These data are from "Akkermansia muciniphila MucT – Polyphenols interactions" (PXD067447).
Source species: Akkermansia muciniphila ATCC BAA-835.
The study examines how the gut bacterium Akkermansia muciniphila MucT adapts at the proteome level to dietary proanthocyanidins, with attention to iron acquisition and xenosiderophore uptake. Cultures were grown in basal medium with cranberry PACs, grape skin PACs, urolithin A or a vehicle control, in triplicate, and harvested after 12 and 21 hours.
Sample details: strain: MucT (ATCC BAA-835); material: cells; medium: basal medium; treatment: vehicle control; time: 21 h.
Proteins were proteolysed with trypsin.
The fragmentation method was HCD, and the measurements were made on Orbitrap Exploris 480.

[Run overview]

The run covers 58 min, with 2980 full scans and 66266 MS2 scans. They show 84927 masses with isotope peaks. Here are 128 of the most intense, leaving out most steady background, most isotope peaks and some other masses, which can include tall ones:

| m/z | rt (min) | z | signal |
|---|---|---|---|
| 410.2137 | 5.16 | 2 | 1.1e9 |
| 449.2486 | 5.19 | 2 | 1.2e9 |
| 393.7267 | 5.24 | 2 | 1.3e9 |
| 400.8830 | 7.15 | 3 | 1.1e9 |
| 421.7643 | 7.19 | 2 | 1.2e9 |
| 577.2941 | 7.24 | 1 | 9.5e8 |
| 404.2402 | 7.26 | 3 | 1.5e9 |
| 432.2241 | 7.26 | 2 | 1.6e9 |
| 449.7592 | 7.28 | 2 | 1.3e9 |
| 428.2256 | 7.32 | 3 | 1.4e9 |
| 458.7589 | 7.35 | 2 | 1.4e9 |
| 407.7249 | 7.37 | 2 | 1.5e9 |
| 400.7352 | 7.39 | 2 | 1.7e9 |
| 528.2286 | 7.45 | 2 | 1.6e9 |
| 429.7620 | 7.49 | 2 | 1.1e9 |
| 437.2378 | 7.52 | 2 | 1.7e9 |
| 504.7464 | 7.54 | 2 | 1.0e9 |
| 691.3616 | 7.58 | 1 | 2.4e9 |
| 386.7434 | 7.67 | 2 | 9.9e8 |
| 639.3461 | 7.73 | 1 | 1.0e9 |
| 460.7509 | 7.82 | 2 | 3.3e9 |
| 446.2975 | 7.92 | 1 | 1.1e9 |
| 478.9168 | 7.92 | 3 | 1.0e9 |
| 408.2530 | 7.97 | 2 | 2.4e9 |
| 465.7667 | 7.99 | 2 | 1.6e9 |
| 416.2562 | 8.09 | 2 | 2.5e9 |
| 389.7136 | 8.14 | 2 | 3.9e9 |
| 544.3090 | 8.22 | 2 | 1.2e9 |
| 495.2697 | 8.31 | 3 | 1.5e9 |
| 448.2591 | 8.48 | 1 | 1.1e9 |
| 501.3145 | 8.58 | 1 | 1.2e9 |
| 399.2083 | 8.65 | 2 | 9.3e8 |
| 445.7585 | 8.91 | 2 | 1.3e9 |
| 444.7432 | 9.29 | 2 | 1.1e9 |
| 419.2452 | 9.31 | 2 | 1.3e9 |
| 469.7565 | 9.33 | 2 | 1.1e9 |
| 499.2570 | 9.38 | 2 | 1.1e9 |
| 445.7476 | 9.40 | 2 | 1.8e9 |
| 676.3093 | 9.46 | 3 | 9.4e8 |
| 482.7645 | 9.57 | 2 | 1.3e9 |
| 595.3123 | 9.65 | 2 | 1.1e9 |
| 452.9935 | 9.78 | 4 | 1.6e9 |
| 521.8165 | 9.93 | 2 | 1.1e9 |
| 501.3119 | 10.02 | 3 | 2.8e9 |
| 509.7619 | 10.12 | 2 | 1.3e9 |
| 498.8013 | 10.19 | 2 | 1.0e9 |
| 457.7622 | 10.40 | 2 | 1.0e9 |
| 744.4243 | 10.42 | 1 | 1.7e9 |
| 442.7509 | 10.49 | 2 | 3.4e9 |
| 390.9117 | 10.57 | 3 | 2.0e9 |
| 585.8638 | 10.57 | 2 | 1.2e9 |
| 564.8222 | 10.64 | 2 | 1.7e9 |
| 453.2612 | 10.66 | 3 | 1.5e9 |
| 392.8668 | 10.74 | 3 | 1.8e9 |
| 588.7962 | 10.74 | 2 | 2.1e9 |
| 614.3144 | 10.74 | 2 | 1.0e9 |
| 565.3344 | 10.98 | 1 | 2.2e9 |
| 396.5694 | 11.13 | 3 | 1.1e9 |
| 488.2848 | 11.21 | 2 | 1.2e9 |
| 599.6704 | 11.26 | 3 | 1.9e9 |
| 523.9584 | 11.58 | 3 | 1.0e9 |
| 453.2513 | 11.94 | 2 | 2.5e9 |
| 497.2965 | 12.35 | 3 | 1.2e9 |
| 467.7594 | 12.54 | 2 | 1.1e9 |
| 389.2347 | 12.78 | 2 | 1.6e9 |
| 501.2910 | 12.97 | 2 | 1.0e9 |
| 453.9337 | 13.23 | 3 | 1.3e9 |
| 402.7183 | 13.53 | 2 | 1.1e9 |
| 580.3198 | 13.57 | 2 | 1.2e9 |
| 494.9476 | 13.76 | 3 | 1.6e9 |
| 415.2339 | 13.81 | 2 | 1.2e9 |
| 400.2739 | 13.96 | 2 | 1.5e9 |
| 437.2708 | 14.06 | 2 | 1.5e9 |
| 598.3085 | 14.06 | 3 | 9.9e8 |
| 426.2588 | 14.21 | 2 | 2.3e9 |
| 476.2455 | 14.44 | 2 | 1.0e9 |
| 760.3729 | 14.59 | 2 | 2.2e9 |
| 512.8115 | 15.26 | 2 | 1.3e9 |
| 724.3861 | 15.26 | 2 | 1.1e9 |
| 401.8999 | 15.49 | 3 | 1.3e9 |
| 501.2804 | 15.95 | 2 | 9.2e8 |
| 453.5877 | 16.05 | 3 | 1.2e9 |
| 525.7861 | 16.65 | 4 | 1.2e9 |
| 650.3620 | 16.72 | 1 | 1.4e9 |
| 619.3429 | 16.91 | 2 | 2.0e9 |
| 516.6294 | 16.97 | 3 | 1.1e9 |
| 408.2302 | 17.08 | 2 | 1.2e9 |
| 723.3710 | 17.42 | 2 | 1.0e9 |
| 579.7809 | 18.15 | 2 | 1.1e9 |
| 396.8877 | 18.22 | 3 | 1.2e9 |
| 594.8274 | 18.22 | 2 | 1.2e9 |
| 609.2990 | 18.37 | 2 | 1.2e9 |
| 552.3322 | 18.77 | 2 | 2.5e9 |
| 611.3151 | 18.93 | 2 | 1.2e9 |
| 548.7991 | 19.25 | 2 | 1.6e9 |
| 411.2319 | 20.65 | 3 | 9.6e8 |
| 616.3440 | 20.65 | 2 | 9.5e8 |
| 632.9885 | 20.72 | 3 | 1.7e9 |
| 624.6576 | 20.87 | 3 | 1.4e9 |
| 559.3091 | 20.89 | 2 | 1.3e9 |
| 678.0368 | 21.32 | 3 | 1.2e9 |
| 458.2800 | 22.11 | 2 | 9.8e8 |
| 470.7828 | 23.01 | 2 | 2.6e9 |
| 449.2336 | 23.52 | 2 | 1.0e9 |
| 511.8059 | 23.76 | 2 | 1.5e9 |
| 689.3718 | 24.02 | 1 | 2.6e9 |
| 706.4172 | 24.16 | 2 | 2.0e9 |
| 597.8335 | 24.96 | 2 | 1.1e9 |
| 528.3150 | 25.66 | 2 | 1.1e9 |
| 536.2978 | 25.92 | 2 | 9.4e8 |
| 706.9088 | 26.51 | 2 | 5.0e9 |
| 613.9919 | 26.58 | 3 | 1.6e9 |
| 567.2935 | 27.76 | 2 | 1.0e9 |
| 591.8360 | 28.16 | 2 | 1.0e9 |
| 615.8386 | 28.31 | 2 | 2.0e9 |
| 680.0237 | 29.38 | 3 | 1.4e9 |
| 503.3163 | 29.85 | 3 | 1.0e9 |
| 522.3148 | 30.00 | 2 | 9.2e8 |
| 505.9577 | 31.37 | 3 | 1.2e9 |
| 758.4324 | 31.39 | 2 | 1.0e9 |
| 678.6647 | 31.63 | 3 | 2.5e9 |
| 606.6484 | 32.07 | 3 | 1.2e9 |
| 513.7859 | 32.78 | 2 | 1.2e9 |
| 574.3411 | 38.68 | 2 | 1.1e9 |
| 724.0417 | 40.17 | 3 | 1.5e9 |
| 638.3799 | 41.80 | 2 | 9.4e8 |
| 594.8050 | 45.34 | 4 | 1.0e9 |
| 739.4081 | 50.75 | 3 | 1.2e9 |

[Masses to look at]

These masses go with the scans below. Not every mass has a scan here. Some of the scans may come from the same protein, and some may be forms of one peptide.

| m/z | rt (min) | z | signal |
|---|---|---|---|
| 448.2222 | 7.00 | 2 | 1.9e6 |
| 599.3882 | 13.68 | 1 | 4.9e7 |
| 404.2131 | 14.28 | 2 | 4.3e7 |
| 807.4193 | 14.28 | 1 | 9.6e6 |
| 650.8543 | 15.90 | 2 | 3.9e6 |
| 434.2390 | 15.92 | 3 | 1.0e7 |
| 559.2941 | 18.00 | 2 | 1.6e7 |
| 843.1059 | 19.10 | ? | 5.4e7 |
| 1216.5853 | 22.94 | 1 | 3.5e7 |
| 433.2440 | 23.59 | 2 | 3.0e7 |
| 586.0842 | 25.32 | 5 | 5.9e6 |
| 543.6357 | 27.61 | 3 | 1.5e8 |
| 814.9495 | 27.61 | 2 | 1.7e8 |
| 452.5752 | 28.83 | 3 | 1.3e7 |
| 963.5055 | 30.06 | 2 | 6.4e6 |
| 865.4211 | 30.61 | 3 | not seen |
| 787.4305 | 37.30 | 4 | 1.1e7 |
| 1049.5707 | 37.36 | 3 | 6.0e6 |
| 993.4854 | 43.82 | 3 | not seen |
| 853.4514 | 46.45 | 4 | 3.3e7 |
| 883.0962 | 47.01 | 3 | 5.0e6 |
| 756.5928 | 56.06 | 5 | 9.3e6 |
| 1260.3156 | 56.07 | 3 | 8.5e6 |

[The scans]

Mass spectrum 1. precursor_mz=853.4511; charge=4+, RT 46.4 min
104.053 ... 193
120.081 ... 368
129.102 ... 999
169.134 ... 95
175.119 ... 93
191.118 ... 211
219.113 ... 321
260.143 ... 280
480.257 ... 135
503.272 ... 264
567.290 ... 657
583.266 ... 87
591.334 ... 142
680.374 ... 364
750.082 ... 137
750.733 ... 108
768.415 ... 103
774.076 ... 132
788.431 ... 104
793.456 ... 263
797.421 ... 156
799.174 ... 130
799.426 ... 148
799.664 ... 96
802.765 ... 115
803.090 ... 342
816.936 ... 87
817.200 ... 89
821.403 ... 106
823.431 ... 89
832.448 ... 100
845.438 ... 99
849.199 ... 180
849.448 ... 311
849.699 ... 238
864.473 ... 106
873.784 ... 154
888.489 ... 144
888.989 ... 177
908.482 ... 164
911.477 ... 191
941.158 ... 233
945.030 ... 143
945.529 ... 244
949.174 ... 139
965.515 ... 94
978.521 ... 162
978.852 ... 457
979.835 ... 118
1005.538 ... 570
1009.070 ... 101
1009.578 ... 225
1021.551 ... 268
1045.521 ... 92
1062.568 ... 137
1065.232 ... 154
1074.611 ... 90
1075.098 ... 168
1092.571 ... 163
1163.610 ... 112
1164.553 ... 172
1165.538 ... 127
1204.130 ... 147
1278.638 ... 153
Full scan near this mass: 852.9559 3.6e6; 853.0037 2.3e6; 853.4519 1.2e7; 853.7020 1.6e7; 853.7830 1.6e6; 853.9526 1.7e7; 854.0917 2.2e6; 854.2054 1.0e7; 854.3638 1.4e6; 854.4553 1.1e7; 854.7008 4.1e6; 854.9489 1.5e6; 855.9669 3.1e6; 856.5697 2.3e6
Peptide: no peptide assigned

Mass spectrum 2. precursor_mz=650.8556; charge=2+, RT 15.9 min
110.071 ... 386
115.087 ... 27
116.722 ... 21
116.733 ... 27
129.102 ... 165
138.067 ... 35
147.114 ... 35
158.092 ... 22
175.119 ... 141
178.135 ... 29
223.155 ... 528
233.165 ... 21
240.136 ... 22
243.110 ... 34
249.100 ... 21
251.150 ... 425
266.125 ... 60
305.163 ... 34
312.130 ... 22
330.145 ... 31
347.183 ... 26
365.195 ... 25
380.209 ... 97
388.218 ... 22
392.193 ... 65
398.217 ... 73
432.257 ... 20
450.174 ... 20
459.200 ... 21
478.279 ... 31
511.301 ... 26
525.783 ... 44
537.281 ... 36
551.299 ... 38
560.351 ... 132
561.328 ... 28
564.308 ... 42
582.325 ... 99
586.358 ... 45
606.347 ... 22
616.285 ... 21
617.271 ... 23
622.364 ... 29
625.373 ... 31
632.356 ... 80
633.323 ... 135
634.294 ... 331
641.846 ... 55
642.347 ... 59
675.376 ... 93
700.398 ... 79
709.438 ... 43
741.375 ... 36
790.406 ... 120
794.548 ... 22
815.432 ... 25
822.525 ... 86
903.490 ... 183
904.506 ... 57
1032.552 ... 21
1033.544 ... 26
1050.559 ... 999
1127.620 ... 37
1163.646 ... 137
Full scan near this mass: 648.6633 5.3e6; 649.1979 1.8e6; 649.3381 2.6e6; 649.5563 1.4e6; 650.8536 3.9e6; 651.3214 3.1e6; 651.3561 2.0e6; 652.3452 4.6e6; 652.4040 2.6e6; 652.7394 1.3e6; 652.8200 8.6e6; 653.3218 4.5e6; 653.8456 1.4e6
Peptide: HIFLDDKSAVR
Confidence: 99%
From: Sulfatase-modifying factor enzyme-like domain-containing protein (Amuc_1788, B2UMQ0)
Ion assignments:
y9: 1050.559
a2: 223.155
b2: 251.150
Imm-H: 110.071
y8: 903.490
y1: 175.119
y10: 1163.646
y5: 560.351
y7: 790.406
y10++: 582.325
b3-H2O: 380.209
y6: 675.376
b3: 398.217
prec-NH3++: 642.347
prec-H2O++: 641.846
y9++: 525.783
b4: 511.301
y1-NH3: 158.092
y9-H2O: 1032.552
y4: 432.257

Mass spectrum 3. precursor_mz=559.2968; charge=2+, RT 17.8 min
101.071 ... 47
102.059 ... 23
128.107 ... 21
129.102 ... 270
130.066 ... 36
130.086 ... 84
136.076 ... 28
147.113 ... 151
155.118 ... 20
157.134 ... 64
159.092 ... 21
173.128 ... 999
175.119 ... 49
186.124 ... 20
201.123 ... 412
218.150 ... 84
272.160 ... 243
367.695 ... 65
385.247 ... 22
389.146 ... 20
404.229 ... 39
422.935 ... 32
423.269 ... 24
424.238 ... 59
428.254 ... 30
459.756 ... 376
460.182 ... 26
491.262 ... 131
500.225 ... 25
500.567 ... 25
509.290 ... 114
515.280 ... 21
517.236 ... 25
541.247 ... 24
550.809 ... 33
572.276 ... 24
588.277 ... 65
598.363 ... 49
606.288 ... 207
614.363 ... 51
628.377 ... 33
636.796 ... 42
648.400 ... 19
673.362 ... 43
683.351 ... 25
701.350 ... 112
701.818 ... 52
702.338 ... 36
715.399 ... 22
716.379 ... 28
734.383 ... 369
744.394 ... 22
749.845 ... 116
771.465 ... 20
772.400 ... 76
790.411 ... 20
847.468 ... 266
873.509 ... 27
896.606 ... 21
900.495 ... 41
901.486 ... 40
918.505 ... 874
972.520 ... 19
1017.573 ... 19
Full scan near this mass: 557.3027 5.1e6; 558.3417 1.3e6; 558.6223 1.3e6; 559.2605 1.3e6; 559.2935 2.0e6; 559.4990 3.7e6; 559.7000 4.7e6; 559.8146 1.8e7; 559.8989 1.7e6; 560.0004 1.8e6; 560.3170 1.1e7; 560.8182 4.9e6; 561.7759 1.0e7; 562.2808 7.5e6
Peptide: unidentified

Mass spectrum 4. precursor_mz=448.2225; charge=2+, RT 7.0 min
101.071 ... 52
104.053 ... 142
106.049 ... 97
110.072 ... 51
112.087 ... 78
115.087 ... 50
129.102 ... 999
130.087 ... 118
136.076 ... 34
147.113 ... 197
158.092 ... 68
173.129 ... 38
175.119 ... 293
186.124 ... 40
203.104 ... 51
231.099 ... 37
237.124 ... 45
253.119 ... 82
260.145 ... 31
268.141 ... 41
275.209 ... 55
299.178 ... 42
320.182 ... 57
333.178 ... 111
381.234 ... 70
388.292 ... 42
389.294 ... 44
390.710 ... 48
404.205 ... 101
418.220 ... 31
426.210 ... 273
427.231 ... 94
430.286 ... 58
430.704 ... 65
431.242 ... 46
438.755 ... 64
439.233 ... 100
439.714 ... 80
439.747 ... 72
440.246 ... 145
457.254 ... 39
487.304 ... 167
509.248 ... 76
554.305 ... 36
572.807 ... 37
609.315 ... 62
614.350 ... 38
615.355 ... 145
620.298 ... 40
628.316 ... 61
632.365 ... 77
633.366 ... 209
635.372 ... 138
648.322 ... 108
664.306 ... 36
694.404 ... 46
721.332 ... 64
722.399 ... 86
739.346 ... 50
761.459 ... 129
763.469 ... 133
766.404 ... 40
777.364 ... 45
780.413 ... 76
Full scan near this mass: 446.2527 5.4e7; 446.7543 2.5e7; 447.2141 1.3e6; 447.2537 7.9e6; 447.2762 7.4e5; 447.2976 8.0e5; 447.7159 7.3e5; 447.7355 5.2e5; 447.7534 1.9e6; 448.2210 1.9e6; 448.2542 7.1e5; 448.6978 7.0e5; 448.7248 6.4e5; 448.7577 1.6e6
Peptide: TERNYGR
Confidence: 99%
From: Peptidase M23 (Amuc_0391, B2UNB8)
Ion assignments:
y1: 175.119
y5++: 333.178
y5-NH3: 648.322
prec-NH3++: 439.714
Imm-R-NH3: 112.087
y4: 509.248
y1-NH3: 158.092
b6: 721.332
a2: 203.104
y6-NH3: 777.364
b2: 231.099
b5: 664.306
Imm-Y: 136.076

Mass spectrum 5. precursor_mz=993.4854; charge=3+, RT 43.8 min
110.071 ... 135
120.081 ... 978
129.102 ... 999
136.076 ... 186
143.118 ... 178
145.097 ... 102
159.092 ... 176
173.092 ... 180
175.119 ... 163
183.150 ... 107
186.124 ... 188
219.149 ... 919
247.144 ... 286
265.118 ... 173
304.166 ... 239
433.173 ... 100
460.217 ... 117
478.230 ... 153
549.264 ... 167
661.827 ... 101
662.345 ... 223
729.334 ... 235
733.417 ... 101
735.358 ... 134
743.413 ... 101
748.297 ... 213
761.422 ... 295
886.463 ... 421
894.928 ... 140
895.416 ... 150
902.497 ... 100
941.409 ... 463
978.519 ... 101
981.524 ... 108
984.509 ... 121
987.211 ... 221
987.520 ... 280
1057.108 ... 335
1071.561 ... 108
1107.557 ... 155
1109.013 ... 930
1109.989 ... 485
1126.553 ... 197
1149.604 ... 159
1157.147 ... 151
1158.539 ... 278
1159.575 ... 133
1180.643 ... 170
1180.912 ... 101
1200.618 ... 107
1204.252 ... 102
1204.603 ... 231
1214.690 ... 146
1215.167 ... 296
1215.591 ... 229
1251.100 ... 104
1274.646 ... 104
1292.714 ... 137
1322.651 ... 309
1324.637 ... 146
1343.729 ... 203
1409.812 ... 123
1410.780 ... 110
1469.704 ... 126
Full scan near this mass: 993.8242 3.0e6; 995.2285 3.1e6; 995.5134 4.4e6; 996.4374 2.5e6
Peptide: DSKFALVPLCDGFDFPVGKPDGNGYYR selected as M+1
Confidence: 90%
From: Peptidase M23 (Amuc_0391, B2UNB8)
Ion assignments:
Imm-F: 120.081
y20++: 1109.013
y8: 941.409
y12: 1322.651
b7: 761.422
y21++: 1158.539
y6: 729.334
b6: 662.345
Imm-Y: 136.076
b5: 549.264
y1: 175.119
b4: 478.230
y16++: 894.928
y13++: 735.358
y13: 1469.704
b4-H2O: 460.217
b7-H2O: 743.413
y12++: 661.827

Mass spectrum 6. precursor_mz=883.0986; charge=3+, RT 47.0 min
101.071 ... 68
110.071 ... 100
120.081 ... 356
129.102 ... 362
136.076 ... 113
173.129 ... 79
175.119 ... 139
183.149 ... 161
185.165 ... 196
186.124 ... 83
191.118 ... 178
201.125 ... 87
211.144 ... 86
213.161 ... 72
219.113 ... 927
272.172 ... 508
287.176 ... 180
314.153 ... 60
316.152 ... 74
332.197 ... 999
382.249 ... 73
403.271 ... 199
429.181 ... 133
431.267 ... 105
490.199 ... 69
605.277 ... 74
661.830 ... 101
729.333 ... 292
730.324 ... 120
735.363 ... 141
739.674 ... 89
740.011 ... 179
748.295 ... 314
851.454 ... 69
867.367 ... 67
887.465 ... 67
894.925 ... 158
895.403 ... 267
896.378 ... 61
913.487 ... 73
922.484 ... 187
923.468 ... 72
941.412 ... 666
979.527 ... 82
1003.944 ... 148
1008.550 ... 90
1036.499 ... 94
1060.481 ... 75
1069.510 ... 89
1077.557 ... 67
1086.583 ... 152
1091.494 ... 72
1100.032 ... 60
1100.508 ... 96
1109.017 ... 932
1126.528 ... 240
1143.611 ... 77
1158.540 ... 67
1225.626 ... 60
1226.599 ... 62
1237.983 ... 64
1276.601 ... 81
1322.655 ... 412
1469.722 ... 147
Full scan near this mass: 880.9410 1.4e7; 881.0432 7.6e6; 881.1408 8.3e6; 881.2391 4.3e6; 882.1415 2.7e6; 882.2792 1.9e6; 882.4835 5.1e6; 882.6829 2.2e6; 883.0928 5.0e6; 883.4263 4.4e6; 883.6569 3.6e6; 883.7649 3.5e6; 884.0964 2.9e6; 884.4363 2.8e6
Peptide: FALVPLCDGFDFPVGKPDGNGYYR
Confidence: 99%
From: Peptidase M23 (Amuc_0391, B2UNB8)
Ion assignments:
b3: 332.197
y20++: 1109.017
b2: 219.113
y8: 941.412
y12: 1322.655
Imm-F: 120.081
y6: 729.333
y10: 1126.528
a4: 403.271
int(LV-CO): 185.165
a2: 191.118
int(PL-CO): 183.149
y16++: 894.925
y18++: 1003.944
y13: 1469.722
y13++: 735.363
y1: 175.119
int(PLCD): 429.181
Imm-Y: 136.076
b4: 431.267
y12++: 661.830
b20-H2O++: 1036.499
y9: 1069.510
int(PL): 211.144
int(GK): 186.124
y19++: 1060.481
int(PVGK): 382.249
int(LV): 213.161
y21++: 1158.540
int(PLC): 314.153

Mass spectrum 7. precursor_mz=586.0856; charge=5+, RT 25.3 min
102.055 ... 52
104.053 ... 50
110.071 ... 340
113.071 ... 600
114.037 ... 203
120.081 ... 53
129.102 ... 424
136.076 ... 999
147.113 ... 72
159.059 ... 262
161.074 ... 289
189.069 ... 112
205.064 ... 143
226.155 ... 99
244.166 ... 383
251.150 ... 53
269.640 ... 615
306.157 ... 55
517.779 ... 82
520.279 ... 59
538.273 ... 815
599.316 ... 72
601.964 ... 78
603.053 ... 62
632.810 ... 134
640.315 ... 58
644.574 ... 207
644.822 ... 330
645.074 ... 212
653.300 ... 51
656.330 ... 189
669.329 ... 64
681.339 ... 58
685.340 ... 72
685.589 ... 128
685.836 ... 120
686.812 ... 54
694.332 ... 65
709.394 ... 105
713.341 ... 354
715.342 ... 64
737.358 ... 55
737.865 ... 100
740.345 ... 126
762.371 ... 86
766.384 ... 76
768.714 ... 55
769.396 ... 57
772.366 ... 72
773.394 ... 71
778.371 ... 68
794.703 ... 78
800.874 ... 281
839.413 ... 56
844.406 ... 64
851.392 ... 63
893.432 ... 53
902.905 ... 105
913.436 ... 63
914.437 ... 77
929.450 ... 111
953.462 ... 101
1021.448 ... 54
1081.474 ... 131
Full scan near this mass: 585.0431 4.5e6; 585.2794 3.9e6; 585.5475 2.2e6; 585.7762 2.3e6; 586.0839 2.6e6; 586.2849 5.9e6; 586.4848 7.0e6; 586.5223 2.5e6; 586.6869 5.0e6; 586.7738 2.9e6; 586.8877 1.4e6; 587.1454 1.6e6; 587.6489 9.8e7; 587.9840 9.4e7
Peptide: GMYPAHLHVELHYNPDVNCGHQGIPK
Confidence: 60%
Could also be: another sequence or form, probability 40%
From: Peptidase M23 (Amuc_0391, B2UNB8), if the peptide is right
Ion assignments:
Imm-Y: 136.076
y1-H2O: 129.102
y2: 244.166
Imm-H: 110.071
a2: 161.074
y12++: 632.810
b2: 189.069
y9: 953.462
y2-H2O: 226.155
y1: 147.113
y8: 839.413
int(PAH): 306.157
Imm-E: 102.055
Imm-M: 104.053
Looks chimeric with: CTGNYGRFDEAAKYIDPRHE (4+, m/z 586.27): b2 205.064, y4 538.273, y5 653.300, y6 766.384, y7 929.450

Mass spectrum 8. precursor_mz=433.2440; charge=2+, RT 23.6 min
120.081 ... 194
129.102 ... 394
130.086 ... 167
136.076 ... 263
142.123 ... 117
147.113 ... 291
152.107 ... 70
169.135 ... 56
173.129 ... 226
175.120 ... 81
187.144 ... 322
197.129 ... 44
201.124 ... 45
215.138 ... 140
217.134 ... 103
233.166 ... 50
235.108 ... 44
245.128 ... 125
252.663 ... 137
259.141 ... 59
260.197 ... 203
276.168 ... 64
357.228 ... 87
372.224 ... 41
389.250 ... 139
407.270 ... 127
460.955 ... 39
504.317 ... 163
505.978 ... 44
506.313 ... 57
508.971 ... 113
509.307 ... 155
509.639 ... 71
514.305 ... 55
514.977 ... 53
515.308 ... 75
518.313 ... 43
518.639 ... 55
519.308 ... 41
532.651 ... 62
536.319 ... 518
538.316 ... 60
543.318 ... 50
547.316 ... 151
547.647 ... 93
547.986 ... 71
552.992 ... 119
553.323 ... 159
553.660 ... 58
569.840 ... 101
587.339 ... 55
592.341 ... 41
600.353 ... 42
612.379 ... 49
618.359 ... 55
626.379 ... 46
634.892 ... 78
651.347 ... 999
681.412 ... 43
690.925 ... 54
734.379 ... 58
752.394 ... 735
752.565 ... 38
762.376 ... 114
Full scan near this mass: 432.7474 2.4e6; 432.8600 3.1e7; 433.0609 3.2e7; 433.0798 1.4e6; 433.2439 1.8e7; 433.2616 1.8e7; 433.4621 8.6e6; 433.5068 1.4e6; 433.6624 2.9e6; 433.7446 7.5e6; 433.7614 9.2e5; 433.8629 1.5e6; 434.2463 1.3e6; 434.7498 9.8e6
Peptide: LTDFITR
Confidence: 99%
From: Peptidase M23 (Amuc_0391, B2UNB8)
Ion assignments:
y5: 651.347
y6: 752.394
y4: 536.319
a2: 187.144
Imm-F: 120.081
b2: 215.138
y3: 389.250
y1: 175.120
y2: 276.168
y2-NH3: 259.141
y6-H2O: 734.379
b2-H2O: 197.129
y4-H2O: 518.313
y3-NH3: 372.224

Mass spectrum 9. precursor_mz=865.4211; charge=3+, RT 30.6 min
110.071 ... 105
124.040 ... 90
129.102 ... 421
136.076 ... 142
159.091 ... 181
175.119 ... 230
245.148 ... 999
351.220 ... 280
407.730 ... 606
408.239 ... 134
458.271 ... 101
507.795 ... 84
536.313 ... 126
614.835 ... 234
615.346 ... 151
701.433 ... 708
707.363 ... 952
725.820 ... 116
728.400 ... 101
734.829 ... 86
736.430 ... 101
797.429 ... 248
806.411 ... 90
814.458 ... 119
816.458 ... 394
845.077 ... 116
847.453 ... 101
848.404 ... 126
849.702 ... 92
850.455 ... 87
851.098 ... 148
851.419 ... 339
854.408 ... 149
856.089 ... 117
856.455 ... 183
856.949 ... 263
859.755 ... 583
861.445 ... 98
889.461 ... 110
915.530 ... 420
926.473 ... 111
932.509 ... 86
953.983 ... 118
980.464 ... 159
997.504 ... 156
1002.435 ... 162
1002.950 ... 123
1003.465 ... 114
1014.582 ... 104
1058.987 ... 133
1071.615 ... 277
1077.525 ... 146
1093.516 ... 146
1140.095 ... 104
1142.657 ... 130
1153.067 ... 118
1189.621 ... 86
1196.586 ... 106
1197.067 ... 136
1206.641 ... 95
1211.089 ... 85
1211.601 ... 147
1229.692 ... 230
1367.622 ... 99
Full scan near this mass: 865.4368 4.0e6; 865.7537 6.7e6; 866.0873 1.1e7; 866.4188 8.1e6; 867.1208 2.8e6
Peptide: no confident match

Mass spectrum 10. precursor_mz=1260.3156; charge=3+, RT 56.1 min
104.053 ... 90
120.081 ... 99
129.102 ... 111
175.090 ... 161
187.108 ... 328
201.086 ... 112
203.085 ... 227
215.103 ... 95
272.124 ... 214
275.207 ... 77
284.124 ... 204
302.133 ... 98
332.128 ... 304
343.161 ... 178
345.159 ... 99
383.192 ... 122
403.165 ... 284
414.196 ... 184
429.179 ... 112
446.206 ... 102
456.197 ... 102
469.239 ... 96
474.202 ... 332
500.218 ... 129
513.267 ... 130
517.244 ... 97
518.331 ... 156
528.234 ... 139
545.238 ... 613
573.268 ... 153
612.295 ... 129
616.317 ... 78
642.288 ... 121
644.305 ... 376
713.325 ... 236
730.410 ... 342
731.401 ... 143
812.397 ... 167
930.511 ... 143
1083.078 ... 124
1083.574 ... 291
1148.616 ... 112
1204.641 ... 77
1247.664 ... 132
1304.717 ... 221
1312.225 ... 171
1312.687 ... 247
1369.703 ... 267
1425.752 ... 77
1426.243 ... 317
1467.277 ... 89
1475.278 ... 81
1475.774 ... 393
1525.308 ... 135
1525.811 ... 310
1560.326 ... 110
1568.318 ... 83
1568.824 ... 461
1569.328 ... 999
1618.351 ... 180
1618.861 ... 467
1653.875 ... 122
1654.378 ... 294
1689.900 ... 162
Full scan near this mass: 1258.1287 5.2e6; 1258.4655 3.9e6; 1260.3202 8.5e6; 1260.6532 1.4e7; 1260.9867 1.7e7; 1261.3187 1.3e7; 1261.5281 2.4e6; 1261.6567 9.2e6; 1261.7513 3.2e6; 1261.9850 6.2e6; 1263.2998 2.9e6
Peptide: MAEAAAVSVVLDESLQPFMEKIDGVFASLPDKDKK
Confidence: 90%
From: Uncharacterized protein (Amuc_0476, B2UNU4)
Ion assignments:
b6: 545.238
b7: 644.305
y6: 730.410
b5: 474.202
y3-NH3++: 187.108
b3: 332.128
y19++ iso1: 1083.574
b4: 403.165
b8-H2O: 713.325
b2: 203.085
y12: 1304.717
int(AEA): 272.124
int(AEAA): 343.161
b9-H2O: 812.397
a2: 175.090
y4: 518.331
y19++: 1083.078
y10: 1148.616
y1-H2O: 129.102
a5: 446.206
b5-H2O: 456.197
Imm-F: 120.081
a6: 517.244
Imm-M: 104.053
y28++: 1568.318
y26++: 1475.278
y25++: 1425.752
y2: 275.207

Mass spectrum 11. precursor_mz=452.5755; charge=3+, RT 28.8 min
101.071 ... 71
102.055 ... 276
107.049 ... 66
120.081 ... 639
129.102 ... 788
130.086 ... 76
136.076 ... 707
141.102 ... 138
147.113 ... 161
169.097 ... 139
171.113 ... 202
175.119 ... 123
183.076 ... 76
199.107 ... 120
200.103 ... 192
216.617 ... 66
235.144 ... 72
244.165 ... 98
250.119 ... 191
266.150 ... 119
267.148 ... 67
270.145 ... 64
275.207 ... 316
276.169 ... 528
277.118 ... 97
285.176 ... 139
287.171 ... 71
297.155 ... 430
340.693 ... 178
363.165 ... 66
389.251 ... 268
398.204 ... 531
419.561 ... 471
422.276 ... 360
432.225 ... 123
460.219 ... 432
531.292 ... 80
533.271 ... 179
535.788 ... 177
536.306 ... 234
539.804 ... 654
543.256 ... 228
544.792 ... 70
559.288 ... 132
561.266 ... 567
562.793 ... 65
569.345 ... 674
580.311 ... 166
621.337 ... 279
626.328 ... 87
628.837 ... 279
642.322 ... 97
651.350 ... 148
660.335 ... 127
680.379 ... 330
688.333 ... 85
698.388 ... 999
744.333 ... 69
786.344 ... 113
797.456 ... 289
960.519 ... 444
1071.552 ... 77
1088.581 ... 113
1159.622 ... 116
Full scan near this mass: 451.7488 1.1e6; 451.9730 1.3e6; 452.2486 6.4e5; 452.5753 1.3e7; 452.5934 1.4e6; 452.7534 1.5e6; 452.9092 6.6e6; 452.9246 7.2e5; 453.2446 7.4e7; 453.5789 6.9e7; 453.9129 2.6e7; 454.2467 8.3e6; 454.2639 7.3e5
Relative to scan 8, the neutral mass is about 490.23 Da heavier. Recurring here: scan 8's y1, y2, y3 and y5.
Peptide: NYGRLTDFITR
Confidence: 99%
From: Peptidase M23 (Amuc_0391, B2UNB8)
Ion assignments:
Imm-Y: 136.076
y9++: 539.804
Imm-F: 120.081
y2: 276.169
y10++: 621.337
y3: 389.251
a2: 250.119
y5: 651.350
y1: 175.119
y9-NH3++: 531.292
Looks chimeric with: TPAQYVEFFKK (3+, m/z 453.24): y1 147.113, b2 199.107, b3 270.145, y2 275.207, b4 398.204, y3 422.276, b5 561.266, y4 569.345, b6 660.335, y5 698.388, y6 797.456, y7 960.519, y8 1088.581, y9 1159.622

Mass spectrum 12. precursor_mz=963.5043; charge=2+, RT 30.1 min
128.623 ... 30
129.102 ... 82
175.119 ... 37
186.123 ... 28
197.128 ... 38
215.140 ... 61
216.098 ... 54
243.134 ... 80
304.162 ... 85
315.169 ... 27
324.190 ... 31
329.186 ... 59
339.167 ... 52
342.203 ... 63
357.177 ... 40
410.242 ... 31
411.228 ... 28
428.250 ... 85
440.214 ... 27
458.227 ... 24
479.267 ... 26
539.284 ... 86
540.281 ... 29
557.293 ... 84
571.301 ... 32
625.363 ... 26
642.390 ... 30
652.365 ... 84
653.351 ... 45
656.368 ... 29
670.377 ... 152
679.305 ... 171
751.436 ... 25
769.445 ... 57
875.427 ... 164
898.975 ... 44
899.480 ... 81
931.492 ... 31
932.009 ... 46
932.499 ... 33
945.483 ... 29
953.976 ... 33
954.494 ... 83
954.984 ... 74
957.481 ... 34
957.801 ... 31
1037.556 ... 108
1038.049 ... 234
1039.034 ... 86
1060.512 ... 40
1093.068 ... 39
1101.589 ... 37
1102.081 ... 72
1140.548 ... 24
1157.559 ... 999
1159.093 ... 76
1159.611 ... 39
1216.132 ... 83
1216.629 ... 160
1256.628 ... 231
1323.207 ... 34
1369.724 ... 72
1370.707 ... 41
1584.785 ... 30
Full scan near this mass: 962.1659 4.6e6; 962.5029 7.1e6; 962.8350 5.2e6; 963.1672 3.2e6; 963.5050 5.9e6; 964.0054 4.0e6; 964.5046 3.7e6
Peptide: ELVSQIVPGQPVPYDER
Confidence: 99%
From: Uncharacterized protein (Amuc_0476, B2UNU4)
Ion assignments:
y10: 1157.559
y11: 1256.628
y5: 679.305
y7: 875.427
b6: 670.377
b5-H2O: 539.284
int(LVSQ): 428.250
y2: 304.162
b6-H2O: 652.365
b5: 557.293
prec-H2O++: 954.494
y16++ iso1: 899.480
b2: 243.134
prec-NH3++: 954.984
y12: 1369.724
b3: 342.203
a2: 215.140
b7: 769.445
int(SQ): 216.098
b6-NH3: 653.351
y16++: 898.975
y9: 1060.512
int(VP): 197.128
y1: 175.119
b3-H2O: 324.190
b4-H2O: 411.228
int(VSQ): 315.169
b7-H2O: 751.436

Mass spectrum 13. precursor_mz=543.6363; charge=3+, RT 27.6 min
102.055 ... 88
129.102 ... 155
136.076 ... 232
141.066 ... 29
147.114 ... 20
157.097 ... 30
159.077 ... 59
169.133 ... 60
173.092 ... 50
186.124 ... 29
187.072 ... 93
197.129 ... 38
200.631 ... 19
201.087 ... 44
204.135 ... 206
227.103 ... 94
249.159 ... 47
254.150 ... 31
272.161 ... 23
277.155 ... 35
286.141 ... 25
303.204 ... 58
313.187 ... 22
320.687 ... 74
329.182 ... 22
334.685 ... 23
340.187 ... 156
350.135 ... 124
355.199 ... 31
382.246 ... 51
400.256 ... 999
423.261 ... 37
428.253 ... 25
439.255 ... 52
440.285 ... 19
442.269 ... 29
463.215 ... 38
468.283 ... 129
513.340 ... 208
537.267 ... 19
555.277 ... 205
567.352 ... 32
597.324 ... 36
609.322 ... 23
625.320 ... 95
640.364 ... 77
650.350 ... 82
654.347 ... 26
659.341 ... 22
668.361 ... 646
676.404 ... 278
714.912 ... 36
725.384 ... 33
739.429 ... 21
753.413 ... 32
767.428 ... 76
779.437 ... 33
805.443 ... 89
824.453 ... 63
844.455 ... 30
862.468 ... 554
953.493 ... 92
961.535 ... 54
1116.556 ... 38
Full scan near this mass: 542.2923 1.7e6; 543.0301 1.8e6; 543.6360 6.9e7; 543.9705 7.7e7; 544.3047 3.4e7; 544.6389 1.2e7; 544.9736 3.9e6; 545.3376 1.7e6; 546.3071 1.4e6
Peptide: AEKPEIVGEYLPVGK
Confidence: 99%
From: Uncharacterized protein (Amuc_0476, B2UNU4)
Ion assignments:
y4: 400.256
b6: 668.361
y8: 862.468
y6: 676.404
Imm-Y: 136.076
y5: 513.340
y2: 204.135
b5: 555.277
int(PEI): 340.187
y1-H2O: 129.102
int(KPEI): 468.283
int(GEY): 350.135
int(PEIVGE): 625.320
int(PE): 227.103
int(GE): 187.072
b9: 953.493
y7: 805.443
Imm-E: 102.055
b6-H2O: 650.350
a6: 640.364
b7: 767.428
b8: 824.453
int(PV-CO): 169.133
int(GE-CO): 159.077
y3: 303.204
y9: 961.535
int(PEIV): 439.255
y4-H2O: 382.246
a2: 173.092
int(YL-CO): 249.159
b2: 201.087
int(PV): 197.129
int(GEYL): 463.215
b10: 1116.556
y13++: 714.912
int(YL): 277.155
y14++: 779.437
int(PVG): 254.150
int(EKP): 355.199
y8-H2O: 844.455
int(VG): 157.097
y2-H2O: 186.124
int(VGE): 286.141
b6++: 334.685
b3: 329.182
y1: 147.114
y4++: 200.631
b5-H2O: 537.267

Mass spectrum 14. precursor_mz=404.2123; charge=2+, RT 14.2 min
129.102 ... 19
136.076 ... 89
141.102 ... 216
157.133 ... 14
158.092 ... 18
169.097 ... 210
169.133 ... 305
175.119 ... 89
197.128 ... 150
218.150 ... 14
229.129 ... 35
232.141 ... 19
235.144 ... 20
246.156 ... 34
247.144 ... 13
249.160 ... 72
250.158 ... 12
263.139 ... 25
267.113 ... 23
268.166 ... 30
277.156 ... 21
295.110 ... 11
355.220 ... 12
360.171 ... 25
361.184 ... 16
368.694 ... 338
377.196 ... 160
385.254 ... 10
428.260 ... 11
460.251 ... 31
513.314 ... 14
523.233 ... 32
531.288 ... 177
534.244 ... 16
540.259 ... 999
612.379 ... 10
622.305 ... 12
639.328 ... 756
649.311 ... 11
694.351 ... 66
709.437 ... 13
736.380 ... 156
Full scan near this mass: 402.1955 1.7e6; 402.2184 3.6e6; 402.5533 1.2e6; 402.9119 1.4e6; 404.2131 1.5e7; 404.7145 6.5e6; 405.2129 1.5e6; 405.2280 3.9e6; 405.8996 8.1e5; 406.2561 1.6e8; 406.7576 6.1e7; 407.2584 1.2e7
Peptide: APVYMAR
Confidence: 99%
From: Peptidase M23 (Amuc_0391, B2UNB8)
Ion assignments:
y4: 540.259
y5: 639.328
y6++: 368.694
int(PV-CO): 169.133
a2: 141.102
b2: 169.097
y3: 377.196
y6: 736.380
int(PV): 197.128
Imm-Y: 136.076
y1: 175.119
y2-NH3: 229.129
y2: 246.156
y4-NH3: 523.233
b3: 268.166
y3-NH3: 360.171
int(VY): 263.139
int(VY-CO): 235.144
y1-NH3: 158.092
y5-NH3: 622.305
b3-H2O: 250.158
int(YM): 295.110

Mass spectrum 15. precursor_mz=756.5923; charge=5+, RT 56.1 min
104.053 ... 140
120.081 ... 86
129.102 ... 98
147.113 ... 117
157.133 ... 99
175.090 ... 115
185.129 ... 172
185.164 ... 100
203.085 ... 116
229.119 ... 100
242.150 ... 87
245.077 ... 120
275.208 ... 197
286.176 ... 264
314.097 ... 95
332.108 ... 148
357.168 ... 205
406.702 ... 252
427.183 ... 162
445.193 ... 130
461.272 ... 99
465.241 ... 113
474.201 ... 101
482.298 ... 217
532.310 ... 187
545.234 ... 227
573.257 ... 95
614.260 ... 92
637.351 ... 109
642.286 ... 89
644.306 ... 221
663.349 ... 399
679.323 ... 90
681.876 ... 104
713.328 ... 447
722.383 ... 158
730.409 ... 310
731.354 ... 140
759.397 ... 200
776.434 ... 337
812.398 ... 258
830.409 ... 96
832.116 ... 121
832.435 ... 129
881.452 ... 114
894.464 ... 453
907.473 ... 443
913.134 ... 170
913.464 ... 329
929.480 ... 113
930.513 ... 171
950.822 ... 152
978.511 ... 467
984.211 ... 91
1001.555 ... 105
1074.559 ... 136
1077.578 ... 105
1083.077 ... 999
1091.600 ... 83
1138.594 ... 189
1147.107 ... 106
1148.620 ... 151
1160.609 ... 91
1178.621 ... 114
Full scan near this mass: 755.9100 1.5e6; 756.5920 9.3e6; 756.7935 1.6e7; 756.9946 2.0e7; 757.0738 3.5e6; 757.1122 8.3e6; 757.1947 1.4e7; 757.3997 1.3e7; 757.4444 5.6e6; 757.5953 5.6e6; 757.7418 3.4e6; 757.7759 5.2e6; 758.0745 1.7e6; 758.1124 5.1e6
Same neutral mass as scan 10, in a different charge state and at about the same time. Recurring here: that scan's b2, b5, b6, b7, y2, y6, y10 and y19++.
Peptide: MAEAAAVSVVLDESLQPFMEKIDGVFASLPDKDKK
Confidence: 90%
From: Uncharacterized protein (Amuc_0476, B2UNU4)
Ion assignments:
y19++: 1083.077
b8-H2O: 713.328
y24+++ iso1: 913.464
y6: 730.409
b9-H2O: 812.398
b6: 545.234
b7: 644.306
y2: 275.208
y20-NH3++: 1138.594
y8: 930.513
y24+++: 913.134
y19+++: 722.383
y25+++: 950.822
y10: 1148.620
int(DES): 332.108
b8: 731.354
Imm-M: 104.053
y19-NH3++: 1074.559
int(LDES): 445.193
int(DE): 245.077
y1: 147.113
b2: 203.085
a2: 175.090
b10: 929.480
y20++: 1147.107
y9: 1001.555
b5: 474.201
int(LD): 229.119
y1-H2O: 129.102
b9: 830.409
int(DES-H2O): 314.097
int(LQ): 242.150
Imm-F: 120.081
Looks chimeric with: AITPVPGGVGPMTIAMLMANTVK (3+, m/z 757.08): b2 185.129, b3 286.176, y4 461.272, b5 482.298, y5 532.310, y6 663.349, y7 776.434, y8 907.473, y9 978.511, b12 1077.578, y10 1091.600, b13 1178.621

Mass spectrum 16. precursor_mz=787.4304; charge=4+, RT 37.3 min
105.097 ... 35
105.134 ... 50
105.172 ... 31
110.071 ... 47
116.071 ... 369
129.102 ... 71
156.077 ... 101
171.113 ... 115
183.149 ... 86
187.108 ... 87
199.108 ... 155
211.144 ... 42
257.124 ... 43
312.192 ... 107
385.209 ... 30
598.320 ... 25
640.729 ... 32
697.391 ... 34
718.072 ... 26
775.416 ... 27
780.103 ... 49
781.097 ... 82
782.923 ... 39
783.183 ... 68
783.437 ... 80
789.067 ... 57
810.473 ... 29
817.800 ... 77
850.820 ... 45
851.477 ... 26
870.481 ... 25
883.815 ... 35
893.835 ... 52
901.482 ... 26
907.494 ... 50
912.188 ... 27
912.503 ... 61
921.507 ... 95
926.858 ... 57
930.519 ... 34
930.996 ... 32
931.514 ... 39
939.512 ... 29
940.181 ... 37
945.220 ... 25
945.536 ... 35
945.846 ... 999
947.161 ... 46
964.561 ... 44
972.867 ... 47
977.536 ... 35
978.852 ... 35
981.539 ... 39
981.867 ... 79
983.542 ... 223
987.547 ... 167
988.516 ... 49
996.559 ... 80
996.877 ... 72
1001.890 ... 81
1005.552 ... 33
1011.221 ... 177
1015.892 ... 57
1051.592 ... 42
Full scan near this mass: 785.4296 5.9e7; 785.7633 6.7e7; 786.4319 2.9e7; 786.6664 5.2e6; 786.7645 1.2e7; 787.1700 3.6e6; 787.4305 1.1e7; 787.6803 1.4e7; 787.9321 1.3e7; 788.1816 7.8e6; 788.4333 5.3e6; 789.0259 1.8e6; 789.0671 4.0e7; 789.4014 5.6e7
Peptide: TPLPENTRDNALGFRLILSSERPAIPTAP
Confidence: 90%
From: Protein kinase domain-containing protein (CXT95_01390, A0AAX0WPH5)
Ion assignments:
y26+++: 945.846
y1: 116.071
y27+++: 983.542
b28+++: 1011.221
b27+++: 987.547
b2: 199.108
a2: 171.113
b3: 312.192
b25+++: 921.507
y2: 187.108
int(PL-CO): 183.149
y19-NH3++: 996.559
prec-NH3++++ iso1: 783.437
prec-NH3++++: 783.183
y28+++: 1015.892
int(PL): 211.144
prec-H2O++++: 782.923
b24+++: 883.815
y4: 385.209
y24+++: 870.481

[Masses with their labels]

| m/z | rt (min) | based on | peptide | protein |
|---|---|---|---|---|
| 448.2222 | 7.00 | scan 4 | TERNYGR | Peptidase M23 (B2UNB8) |
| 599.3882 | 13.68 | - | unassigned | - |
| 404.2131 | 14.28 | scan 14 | APVYMAR | Peptidase M23 (B2UNB8) |
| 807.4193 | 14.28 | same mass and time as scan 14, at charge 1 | APVYMAR | Peptidase M23 (B2UNB8) |
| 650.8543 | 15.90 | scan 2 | HIFLDDKSAVR | Sulfatase-modifying factor enzyme-like domain-containing protein (B2UMQ0) |
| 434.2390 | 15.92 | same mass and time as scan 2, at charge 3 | HIFLDDKSAVR | Sulfatase-modifying factor enzyme-like domain-containing protein (B2UMQ0) |
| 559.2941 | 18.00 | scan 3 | unassigned | - |
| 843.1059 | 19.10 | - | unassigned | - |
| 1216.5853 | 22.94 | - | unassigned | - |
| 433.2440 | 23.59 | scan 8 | LTDFITR | Peptidase M23 (B2UNB8) |
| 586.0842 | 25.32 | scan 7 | GMYPAHLHVELHYNPDVNCGHQGIPK (uncertain) | Peptidase M23 (B2UNB8), if the peptide is right |
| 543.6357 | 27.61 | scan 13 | AEKPEIVGEYLPVGK | Uncharacterized protein (B2UNU4) |
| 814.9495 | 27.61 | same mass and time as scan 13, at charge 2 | AEKPEIVGEYLPVGK | Uncharacterized protein (B2UNU4) |
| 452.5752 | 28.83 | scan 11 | NYGRLTDFITR | Peptidase M23 (B2UNB8) |
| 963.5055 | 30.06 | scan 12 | ELVSQIVPGQPVPYDER | Uncharacterized protein (B2UNU4) |
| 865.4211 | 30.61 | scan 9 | unassigned | - |
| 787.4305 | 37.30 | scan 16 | TPLPENTRDNALGFRLILSSERPAIPTAP | Protein kinase domain-containing protein (A0AAX0WPH5) |
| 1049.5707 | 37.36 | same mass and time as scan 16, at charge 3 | TPLPENTRDNALGFRLILSSERPAIPTAP | Protein kinase domain-containing protein (A0AAX0WPH5) |
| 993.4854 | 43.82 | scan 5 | DSKFALVPLCDGFDFPVGKPDGNGYYR selected as M+1 | Peptidase M23 (B2UNB8) |
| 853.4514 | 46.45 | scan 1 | unassigned | - |
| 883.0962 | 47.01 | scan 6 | FALVPLCDGFDFPVGKPDGNGYYR | Peptidase M23 (B2UNB8) |
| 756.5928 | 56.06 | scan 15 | MAEAAAVSVVLDESLQPFMEKIDGVFASLPDKDKK | Uncharacterized protein (B2UNU4) |
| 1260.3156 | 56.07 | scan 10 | MAEAAAVSVVLDESLQPFMEKIDGVFASLPDKDKK | Uncharacterized protein (B2UNU4) |

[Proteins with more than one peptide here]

- Scans 4, 5, 6, 8, 11 and 14: 6 peptides of Peptidase M23 (Amuc_0391, B2UNB8). These scans cover residues 24-30, 32-58 and 185-198 of its 225 residues. Scan 7 may belong here too.
- Scans 10, 12, 13 and 15: 3 peptides of Uncharacterized protein (Amuc_0476, B2UNU4). These scans cover residues 74-140 of its 304 residues.